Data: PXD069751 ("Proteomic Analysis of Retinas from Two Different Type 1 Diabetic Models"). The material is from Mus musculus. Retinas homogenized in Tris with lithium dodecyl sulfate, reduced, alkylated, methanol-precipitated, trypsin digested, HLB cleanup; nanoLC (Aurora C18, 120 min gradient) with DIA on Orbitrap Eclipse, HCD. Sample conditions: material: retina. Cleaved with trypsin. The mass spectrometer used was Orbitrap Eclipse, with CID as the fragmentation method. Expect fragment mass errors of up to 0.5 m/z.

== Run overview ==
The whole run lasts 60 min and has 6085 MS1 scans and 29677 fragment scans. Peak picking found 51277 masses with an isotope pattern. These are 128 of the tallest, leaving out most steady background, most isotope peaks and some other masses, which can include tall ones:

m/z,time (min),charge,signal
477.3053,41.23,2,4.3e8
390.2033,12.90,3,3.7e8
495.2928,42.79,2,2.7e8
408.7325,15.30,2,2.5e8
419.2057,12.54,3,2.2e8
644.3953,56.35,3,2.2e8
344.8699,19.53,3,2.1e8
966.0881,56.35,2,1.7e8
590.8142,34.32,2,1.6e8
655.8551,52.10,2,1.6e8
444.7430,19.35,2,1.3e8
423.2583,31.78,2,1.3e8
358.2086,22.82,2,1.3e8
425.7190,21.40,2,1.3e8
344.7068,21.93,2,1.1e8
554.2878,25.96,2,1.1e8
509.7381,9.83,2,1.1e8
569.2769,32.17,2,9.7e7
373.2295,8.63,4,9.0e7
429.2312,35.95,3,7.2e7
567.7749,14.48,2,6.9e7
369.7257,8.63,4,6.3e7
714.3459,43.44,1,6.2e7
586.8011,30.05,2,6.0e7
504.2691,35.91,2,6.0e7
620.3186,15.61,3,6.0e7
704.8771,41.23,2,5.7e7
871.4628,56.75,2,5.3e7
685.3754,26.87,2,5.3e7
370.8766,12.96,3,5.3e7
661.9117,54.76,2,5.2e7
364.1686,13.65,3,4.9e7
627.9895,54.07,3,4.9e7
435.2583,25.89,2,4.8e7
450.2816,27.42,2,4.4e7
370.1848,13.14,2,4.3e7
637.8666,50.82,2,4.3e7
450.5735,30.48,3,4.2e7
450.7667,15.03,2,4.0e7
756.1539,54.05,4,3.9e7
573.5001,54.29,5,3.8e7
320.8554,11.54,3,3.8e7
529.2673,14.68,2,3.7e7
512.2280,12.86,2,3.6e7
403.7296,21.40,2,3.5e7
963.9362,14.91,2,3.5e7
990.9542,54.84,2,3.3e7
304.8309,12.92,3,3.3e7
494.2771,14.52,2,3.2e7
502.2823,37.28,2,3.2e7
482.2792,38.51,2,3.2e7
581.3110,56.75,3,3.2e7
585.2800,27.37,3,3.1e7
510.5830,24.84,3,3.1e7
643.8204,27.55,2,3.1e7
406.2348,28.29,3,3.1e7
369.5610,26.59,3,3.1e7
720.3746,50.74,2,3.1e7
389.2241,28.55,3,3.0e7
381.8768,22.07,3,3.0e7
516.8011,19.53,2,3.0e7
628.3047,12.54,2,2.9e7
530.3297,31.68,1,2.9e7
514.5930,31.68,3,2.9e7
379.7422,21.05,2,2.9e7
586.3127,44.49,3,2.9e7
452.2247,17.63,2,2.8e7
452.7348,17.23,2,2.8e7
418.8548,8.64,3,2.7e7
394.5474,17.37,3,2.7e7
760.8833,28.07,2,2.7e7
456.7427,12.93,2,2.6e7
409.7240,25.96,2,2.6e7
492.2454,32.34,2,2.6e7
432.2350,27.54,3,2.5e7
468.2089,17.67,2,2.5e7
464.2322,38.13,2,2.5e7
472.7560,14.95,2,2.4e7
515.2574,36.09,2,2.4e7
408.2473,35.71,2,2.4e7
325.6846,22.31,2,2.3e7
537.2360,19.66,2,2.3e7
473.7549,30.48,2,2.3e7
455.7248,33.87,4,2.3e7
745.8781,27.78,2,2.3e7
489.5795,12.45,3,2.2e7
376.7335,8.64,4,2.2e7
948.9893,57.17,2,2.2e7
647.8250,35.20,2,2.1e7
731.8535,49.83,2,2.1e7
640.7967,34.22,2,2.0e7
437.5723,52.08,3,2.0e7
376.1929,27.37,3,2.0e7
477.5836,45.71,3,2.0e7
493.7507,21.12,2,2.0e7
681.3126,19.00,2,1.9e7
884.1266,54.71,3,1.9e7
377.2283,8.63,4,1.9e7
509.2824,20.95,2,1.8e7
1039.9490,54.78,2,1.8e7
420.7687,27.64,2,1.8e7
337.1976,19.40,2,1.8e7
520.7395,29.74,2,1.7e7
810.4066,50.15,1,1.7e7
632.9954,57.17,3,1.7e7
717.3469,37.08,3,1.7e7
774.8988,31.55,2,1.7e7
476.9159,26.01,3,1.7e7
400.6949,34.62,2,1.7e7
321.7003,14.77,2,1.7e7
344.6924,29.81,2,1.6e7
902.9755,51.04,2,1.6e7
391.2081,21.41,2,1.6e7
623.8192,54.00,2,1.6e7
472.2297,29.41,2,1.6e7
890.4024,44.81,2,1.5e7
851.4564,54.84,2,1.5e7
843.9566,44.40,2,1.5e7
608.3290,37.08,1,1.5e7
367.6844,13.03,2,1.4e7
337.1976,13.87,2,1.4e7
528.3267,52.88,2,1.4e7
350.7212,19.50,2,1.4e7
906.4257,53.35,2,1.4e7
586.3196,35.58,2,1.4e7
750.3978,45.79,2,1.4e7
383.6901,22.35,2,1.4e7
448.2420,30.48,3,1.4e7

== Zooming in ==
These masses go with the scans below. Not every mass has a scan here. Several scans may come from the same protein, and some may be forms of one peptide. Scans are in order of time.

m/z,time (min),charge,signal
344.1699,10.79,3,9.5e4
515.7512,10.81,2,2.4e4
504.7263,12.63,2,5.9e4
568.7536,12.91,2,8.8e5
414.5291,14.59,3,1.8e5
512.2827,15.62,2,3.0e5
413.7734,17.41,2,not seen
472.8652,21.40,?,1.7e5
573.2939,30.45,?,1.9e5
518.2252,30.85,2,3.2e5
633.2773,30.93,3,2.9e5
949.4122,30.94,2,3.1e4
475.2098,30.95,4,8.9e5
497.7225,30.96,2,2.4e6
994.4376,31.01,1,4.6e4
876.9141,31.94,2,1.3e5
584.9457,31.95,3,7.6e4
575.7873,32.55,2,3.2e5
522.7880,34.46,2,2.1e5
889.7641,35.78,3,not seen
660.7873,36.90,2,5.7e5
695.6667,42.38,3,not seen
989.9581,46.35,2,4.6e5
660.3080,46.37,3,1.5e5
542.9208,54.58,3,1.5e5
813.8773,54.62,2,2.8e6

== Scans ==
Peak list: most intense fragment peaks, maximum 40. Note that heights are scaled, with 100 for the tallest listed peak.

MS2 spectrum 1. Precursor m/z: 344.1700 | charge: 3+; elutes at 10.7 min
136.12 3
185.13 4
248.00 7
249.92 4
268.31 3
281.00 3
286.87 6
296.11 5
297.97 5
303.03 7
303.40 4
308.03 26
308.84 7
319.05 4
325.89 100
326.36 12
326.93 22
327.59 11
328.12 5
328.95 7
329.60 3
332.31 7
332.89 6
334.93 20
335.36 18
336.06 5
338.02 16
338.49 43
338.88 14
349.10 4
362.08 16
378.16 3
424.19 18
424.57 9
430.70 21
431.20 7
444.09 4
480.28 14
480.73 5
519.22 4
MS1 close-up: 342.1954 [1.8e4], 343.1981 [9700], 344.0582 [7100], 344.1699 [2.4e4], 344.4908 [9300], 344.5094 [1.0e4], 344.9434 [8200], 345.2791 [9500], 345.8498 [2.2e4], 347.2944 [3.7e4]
Possible sequences:
1. AVHPNYSDK (0.98)
Source protein: Aspartyl aminopeptidase (Dnpep, Q9Z2W0)
Labelled peaks: 349.10: y3 +SDK; 362.08: y6++ +PNY; 430.70: y7++ +H; 480.28: y8++ +V; 308.03: b3 +AVH; 519.22: b5 +PN; 338.49: precursor-H2O+++; 136.12: immonium Y

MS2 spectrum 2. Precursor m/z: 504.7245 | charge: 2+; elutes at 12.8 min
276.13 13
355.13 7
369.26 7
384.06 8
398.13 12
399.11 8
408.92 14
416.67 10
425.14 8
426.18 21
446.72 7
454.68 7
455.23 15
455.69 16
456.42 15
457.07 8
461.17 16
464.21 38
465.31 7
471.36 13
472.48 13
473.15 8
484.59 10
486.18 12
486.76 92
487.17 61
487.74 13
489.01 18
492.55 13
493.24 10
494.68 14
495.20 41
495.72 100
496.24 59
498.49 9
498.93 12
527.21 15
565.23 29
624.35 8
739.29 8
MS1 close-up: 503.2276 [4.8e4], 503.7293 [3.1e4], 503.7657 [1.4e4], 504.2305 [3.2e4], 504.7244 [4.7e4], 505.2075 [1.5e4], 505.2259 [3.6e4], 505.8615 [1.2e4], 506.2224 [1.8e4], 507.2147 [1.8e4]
Possible sequences:
1. EENATGMTR (0.90)
Source protein: N6-Methyl-AMP deaminase (Mapda, Q80SY6)
Labelled peaks: 276.13: y2 +TR; 464.21: y4 +GM; 565.23: y5 +T; 355.13: b3-H2O; 426.18: b4-H2O; 527.21: b5-H2O; 495.72: precursor-H2O++; 465.31: y4 isotope

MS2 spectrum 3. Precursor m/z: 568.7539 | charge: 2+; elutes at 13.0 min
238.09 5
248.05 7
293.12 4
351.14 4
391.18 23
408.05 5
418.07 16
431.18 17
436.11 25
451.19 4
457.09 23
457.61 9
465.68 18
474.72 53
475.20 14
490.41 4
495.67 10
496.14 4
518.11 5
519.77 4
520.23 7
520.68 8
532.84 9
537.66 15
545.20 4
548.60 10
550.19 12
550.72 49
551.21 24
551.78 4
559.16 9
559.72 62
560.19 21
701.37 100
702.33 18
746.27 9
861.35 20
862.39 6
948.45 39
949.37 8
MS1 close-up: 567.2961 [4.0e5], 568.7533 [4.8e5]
Possible sequences:
1. TSSC(cam)PNVSER (0.99)
Source protein: Beta-crystallin A1 (Cryba1, P02525)
Labelled peaks: 391.18: y3 +SER; 490.41: y4 +V; 701.37: y6 +PN; 351.14: y6++; 861.35: y7 +C(cam); 431.18: y7++; 948.45: y8 +S; 474.72: y8++; 518.11: y9++ +S; 436.11: b4; 746.27: b7 +PNV; 465.68: y8-H2O++; 418.07: b4-H2O; 248.05: a3; 408.05: a4; 559.72: precursor-H2O++; 702.33: y6 isotope; 862.39: y7 isotope; 949.37: y8 isotope

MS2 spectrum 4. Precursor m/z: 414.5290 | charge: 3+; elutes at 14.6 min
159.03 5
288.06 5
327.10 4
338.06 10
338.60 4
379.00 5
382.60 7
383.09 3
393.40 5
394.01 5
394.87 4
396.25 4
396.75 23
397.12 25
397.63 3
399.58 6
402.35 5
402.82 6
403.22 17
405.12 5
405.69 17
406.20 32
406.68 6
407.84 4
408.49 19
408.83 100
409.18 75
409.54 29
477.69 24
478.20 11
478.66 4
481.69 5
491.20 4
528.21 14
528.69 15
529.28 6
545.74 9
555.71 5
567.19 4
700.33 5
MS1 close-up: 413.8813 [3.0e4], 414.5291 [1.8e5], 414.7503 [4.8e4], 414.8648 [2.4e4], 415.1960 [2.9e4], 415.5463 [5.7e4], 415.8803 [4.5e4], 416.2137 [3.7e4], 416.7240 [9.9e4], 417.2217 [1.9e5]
Possible sequences:
1. WTAAHPSPSC(cam)K (0.98)
Source protein: Retinal-specific phospholipid-transporting ATPase ABCA4 (Abca4, O35600)
Labelled peaks: 491.20: y4; 338.06: y6++ +PS; 406.20: y7++ +H; 477.69: y9++ +AA; 528.69: y10++ +T; 288.06: b2 +WT; 567.19: b5 +AAH; 408.83: precursor-H2O+++

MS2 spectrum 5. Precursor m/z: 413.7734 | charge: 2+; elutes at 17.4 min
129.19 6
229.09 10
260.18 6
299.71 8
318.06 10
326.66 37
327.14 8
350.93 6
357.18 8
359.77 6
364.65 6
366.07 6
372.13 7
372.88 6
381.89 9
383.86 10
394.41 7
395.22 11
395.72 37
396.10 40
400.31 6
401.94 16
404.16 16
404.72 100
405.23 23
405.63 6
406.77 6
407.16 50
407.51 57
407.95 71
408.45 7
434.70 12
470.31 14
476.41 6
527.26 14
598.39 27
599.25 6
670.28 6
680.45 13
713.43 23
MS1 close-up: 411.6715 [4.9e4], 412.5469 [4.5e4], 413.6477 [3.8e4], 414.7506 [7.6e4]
Possible sequences: no peptide assigned

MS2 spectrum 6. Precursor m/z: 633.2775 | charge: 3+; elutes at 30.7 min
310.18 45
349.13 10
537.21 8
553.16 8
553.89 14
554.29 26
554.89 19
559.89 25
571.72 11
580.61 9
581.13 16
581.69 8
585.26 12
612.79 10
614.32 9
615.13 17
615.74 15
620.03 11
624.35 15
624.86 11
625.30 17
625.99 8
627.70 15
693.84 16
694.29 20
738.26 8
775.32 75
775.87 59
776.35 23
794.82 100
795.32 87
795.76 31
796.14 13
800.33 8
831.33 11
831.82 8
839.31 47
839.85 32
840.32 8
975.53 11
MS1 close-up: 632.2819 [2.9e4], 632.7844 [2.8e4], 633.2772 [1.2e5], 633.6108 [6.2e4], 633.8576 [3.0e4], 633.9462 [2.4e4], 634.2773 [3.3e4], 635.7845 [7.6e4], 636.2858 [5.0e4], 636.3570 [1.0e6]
Possible sequences:
1. GYQYILECDHHGGDYK (0.90)
Source protein: Beta-crystallin A1 (Cryba1, P02525)
Labelled peaks: 310.18: y2 +YK; 581.13: y10++; 694.29: y12++ +IL; 775.32: y13++ +Y; 839.31: y14++ +Q; 349.13: b3 +GYQ; 625.30: b5 +YI; 738.26: b6 +L; 794.82: b14++

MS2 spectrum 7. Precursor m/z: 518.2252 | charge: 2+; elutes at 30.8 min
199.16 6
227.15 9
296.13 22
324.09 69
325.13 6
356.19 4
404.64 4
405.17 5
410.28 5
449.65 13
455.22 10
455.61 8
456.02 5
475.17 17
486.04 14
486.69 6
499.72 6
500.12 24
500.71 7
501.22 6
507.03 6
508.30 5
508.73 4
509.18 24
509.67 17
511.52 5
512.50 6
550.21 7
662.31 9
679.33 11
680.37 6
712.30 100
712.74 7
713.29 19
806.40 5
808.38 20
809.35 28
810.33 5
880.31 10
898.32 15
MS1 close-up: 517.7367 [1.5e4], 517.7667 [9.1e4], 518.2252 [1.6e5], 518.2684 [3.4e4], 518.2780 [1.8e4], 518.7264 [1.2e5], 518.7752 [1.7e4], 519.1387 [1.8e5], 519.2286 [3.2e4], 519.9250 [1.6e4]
Possible sequences:
1. HWPEWGSH (0.95)
Source protein: Beta-crystallin A1 (Cryba1, P02525)
Labelled peaks: 486.04: y4; 712.30: y6 +PE; 898.32: y7 +W; 449.65: y7++; 324.09: b2 +HW; 550.21: b4 +PE; 880.31: b7 +WGS; 296.13: a2; 509.18: precursor-H2O++

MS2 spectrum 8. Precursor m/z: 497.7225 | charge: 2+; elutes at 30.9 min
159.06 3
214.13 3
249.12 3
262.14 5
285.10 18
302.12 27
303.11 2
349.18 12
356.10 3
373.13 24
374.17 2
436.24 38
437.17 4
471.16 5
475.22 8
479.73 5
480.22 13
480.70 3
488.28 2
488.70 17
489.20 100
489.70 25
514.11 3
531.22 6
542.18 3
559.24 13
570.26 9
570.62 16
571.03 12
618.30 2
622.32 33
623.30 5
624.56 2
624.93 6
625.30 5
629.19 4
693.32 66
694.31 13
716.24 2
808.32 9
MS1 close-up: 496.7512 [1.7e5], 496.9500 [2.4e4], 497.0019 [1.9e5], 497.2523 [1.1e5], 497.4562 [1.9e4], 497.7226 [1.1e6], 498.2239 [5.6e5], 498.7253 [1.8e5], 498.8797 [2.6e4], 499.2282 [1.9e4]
Possible sequences:
1. WDAWSSSR (0.99)
Source protein: Beta-crystallin B3 (Crybb3, Q9JJU9)
Labelled peaks: 262.14: y2 +SR; 349.18: y3 +S; 436.24: y4 +S; 622.32: y5 +W; 693.32: y6 +A; 808.32: y7 +D; 302.12: b2 +WD; 373.13: b3 +A; 559.24: b4 +W; 285.10: b2-NH3; 356.10: b3-NH3; 531.22: a4; 618.30: a5; 489.20: precursor-H2O++; 489.70: precursor-NH3++; 374.17: b3 isotope; 437.17: y4 isotope; 623.30: y5 isotope; 694.31: y6 isotope

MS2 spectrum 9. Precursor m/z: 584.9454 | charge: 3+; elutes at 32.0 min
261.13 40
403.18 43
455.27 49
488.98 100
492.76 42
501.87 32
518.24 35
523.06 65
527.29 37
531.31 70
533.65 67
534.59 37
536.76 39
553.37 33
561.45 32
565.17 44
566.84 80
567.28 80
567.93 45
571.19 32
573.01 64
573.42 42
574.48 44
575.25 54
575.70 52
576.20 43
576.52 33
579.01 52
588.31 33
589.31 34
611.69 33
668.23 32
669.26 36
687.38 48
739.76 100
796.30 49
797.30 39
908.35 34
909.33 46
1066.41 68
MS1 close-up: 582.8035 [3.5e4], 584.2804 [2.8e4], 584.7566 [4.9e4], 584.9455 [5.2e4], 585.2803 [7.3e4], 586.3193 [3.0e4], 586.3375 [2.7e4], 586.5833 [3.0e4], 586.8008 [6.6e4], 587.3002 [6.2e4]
Possible sequences:
1. VTEDAGAGSMFVGGAQQK (0.90)
Source protein: Retinal-specific phospholipid-transporting ATPase ABCA4 (Abca4, O35600)
Labelled peaks: 403.18: y3 +QQK; 531.31: y5 +GA; 588.31: y6 +G; 687.38: y7 +V; 1066.41: b11; 533.65: b11++; 611.69: b13++ +VG; 739.76: b16++ +GAQ; 579.01: precursor-H2O+++

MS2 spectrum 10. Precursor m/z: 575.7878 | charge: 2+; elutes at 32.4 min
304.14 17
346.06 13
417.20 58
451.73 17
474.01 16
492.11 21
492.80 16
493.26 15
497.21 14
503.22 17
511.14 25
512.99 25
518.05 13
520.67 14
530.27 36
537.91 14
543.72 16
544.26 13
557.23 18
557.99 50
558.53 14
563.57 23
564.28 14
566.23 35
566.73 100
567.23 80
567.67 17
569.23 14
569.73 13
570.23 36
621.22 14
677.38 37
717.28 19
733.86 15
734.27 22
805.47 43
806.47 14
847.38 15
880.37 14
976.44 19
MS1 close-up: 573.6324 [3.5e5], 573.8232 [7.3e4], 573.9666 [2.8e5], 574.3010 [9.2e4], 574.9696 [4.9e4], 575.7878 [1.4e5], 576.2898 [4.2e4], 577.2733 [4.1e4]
Possible sequences:
1. C(cam)GQQFILER (0.99)
Source protein: Beta-crystallin A1 (Cryba1, P02525)
Labelled peaks: 304.14: y2 +ER; 417.20: y3 +L; 530.27: y4 +I; 677.38: y5 +F; 805.47: y6 +Q; 346.06: b3 +C(cam)GQ; 474.01: b4 +Q; 621.22: b5 +F; 734.27: b6 +I; 847.38: b7 +L; 976.44: b8 +E; 717.28: b6-NH3; 566.73: precursor-H2O++; 806.47: y6 isotope

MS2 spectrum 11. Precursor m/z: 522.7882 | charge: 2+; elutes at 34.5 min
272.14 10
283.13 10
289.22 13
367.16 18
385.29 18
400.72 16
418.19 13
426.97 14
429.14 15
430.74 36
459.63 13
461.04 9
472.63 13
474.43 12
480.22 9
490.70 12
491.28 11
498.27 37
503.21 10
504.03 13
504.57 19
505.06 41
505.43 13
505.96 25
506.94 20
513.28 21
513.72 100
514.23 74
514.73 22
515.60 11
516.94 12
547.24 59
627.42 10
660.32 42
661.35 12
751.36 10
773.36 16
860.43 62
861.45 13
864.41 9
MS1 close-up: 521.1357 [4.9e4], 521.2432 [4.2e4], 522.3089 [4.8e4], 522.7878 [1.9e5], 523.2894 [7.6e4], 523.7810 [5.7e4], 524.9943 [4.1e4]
Possible sequences:
1. ALSLLEENR (0.99)
Source protein: Retinal-specific phospholipid-transporting ATPase ABCA4 (Abca4, O35600)
Labelled peaks: 289.22: y2 +NR; 418.19: y3 +E; 547.24: y4 +E; 660.32: y5 +L; 773.36: y6 +L; 860.43: y7 +S; 430.74: y7++; 272.14: b3 +ALS; 385.29: b4 +L; 498.27: b5 +L; 627.42: b6 +E; 367.16: b4-H2O; 480.22: b5-H2O; 513.72: precursor-H2O++; 661.35: y5 isotope; 861.45: y7 isotope

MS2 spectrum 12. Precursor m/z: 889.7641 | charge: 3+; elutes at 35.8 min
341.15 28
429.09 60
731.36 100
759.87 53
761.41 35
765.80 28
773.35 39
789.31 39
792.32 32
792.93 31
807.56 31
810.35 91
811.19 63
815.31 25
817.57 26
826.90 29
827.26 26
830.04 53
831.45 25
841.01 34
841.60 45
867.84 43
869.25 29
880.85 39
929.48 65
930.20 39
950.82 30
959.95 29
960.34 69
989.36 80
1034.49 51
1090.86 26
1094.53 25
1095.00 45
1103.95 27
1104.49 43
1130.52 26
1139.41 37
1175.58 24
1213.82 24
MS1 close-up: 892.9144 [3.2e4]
Possible sequences:
1. LQTQEPLPAGSEQLAN(deam)GSNPTAAEDK (0.85)
2. something unlisted (0.15)
Source protein: Retinal-specific phospholipid-transporting ATPase ABCA4 (Abca4, O35600)
Labelled peaks: 731.36: y7; 989.36: y10 +GSN; 1104.49: y11 +N(deam); 1175.58: y12 +A; 773.35: y15++ +EQL; 880.85: y18++ +AGS; 929.48: y19++ +P; 1034.49: y21++ +PL; 1213.82: y24++ +TQE; 810.35: b7; 1103.95: b22++; 1139.41: b23++ +A; 827.26: y8-H2O; 959.95: b19-H2O++; 1094.53: b22-H2O++ or a11; 1130.52: b23-H2O++ or b23-NH3++

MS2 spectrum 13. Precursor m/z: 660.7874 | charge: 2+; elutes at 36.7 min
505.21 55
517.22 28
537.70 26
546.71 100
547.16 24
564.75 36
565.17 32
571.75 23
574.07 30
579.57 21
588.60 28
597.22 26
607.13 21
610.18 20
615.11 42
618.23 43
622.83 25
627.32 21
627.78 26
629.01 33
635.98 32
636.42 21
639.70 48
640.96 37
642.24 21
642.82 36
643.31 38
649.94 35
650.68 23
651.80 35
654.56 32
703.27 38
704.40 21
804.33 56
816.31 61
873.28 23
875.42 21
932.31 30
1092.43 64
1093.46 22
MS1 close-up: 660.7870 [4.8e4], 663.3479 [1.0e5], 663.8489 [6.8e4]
Possible sequences:
1. VEC(cam)GAWIGYEH (0.99)
Source protein: Beta-crystallin A1 (Cryba1, P02525)
Labelled peaks: 505.21: y4; 618.23: y5 +I; 804.33: y6 +W; 875.42: y7 +A; 932.31: y8 +G; 1092.43: y9 +C(cam); 546.71: y9++; 517.22: b5; 703.27: b6 +W; 816.31: b7 +I; 873.28: b8 +G; 537.70: y9-H2O++; 651.80: precursor-H2O++; 704.40: b6 isotope; 1093.46: y9 isotope

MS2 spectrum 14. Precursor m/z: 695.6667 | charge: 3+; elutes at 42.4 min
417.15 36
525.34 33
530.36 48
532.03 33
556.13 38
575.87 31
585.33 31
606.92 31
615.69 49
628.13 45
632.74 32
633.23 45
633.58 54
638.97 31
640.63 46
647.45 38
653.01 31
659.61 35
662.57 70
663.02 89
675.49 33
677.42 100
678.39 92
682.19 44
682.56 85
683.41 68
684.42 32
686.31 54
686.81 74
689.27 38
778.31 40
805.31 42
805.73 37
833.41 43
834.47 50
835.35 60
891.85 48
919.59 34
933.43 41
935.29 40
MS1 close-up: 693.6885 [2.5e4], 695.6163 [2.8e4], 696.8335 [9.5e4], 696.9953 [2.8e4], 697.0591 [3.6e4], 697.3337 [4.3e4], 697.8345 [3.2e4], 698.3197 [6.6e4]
Compared with scan 10, the neutral mass is about 934.42 Da heavier. Shared peaks include scan 10's y3, y4, y5 and y6.
Possible sequences:
1. IGYEHTSFC(cam)GQQFILER (0.90)
Source protein: Beta-crystallin A1 (Cryba1, P02525)
Labelled peaks: 417.15: y3 +LER; 530.36: y4 +I; 677.42: y5 +F; 805.31: y6 +Q; 933.43: y7 +Q; 575.87: y9++ +C(cam)G; 935.29: b8; 640.63: b11++ +C(cam)GQ; 778.31: b13++ +QF

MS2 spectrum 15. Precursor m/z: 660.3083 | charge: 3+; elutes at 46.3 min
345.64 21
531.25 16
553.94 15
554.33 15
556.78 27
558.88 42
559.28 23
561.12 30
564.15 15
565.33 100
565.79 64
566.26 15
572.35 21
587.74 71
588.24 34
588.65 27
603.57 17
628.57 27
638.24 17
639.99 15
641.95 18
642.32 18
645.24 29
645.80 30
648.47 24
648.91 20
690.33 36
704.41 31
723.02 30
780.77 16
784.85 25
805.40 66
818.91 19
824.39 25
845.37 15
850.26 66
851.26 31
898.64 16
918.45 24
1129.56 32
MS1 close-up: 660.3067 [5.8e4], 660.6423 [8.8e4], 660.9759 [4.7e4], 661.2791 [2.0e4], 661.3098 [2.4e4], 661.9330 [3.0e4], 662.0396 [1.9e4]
Possible sequences:
1. C(cam)ELSAEC(cam)PNLTDSLLEK (0.90)
Source protein: Beta-crystallin B3 (Crybb3, Q9JJU9)
Labelled peaks: 704.41: y6; 805.40: y7 +T; 918.45: y8 +L; 1129.56: y10 +PN; 565.33: y10++; 645.80: y11++ +C(cam); 845.37: y15++; 561.12: b5; 690.33: b6 +E; 345.64: b6++; 850.26: b7 +C(cam); 531.25: b9++ +PN; 587.74: b10++ +L; 638.24: b11++ +T; 572.35: y5-NH3; 851.26: b7 isotope

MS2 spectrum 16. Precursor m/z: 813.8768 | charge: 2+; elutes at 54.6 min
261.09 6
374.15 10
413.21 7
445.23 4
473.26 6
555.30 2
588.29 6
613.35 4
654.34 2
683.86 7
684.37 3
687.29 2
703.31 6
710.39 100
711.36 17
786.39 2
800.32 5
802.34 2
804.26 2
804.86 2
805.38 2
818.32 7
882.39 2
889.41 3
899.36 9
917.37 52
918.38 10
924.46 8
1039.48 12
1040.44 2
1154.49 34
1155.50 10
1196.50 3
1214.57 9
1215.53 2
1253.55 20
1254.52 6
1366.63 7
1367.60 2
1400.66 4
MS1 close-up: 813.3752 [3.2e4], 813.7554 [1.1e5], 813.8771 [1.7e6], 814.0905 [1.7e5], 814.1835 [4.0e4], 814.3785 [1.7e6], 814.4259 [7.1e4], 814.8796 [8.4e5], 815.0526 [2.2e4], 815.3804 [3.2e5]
Possible sequences:
1. MEIVDDDVPSLWAH (0.99)
Source protein: Beta-crystallin B3 (Crybb3, Q9JJU9)
Labelled peaks: 413.21: y3 +WAH; 613.35: y5 +SL; 710.39: y6 +P; 924.46: y8 +DV; 1039.48: y9 +D; 1154.49: y10 +D; 1253.55: y11 +V; 1366.63: y12 +I; 683.86: y12++; 261.09: b2 +ME; 374.15: b3 +I; 473.26: b4 +V; 588.29: b5 +D; 703.31: b6 +D; 818.32: b7 +D; 917.37: b8 +V; 1214.57: b11 +PSL; 1400.66: b12 +W; 800.32: b7-H2O; 899.36: b8-H2O; 1196.50: b11-H2O; 445.23: a4; 889.41: a8; 804.86: precursor-H2O++; 711.36: y6 isotope; 918.38: b8 isotope; 1040.44: y9 isotope; 1155.50: y10 isotope; 1215.53: b11 isotope; 1254.52: y11 isotope; 1367.60: y12 isotope

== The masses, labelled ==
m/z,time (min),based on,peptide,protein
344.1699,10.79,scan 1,AVHPNYSDK,Dnpep
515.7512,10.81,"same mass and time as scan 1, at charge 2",AVHPNYSDK,Dnpep
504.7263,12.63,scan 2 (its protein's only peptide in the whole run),EENATGMTR,Mapda (rests on one peptide)
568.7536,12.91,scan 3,TSSC(cam)PNVSER,Cryba1
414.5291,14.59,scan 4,WTAAHPSPSC(cam)K,Abca4
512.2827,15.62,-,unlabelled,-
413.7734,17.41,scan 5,unlabelled,-
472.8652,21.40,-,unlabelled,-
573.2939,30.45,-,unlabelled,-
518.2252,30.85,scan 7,HWPEWGSH,Cryba1
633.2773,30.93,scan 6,GYQYILECDHHGGDYK,Cryba1
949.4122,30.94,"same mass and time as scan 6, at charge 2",GYQYILECDHHGGDYK,Cryba1
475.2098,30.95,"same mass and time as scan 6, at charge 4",GYQYILECDHHGGDYK,Cryba1
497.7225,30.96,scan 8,WDAWSSSR,Crybb3
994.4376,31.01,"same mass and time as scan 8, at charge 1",WDAWSSSR,Crybb3
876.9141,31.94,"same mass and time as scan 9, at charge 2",VTEDAGAGSMFVGGAQQK,Abca4
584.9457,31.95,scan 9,VTEDAGAGSMFVGGAQQK,Abca4
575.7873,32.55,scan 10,C(cam)GQQFILER,Cryba1
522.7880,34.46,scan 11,ALSLLEENR,Abca4
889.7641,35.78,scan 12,LQTQEPLPAGSEQLAN(deam)GSNPTAAEDK,Abca4
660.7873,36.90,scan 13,VEC(cam)GAWIGYEH,Cryba1
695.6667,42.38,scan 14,IGYEHTSFC(cam)GQQFILER,Cryba1
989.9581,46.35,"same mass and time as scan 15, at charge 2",C(cam)ELSAEC(cam)PNLTDSLLEK,Crybb3
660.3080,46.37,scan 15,C(cam)ELSAEC(cam)PNLTDSLLEK,Crybb3
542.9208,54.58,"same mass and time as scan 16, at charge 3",MEIVDDDVPSLWAH,Crybb3
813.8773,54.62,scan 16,MEIVDDDVPSLWAH,Crybb3

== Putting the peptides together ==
- Scans 3, 6, 7, 10, 13 and 14: 6 peptides of Beta-crystallin A1 (Cryba1, P02525). These scans cover residues 32-41, 51-73 and 161-184 of its 198 residues.
- Scans 4, 9, 11 and 12: 4 peptides of Retinal-specific phospholipid-transporting ATPase ABCA4 (Abca4, O35600). These scans cover residues 538-546, 1276-1293, 1478-1488 and 2279-2304 of its 2310 residues.
- Scans 8, 15 and 16: 3 peptides of Beta-crystallin B3 (Crybb3, Q9JJU9). These scans cover residues 39-55, 89-96 and 129-142 of its 211 residues.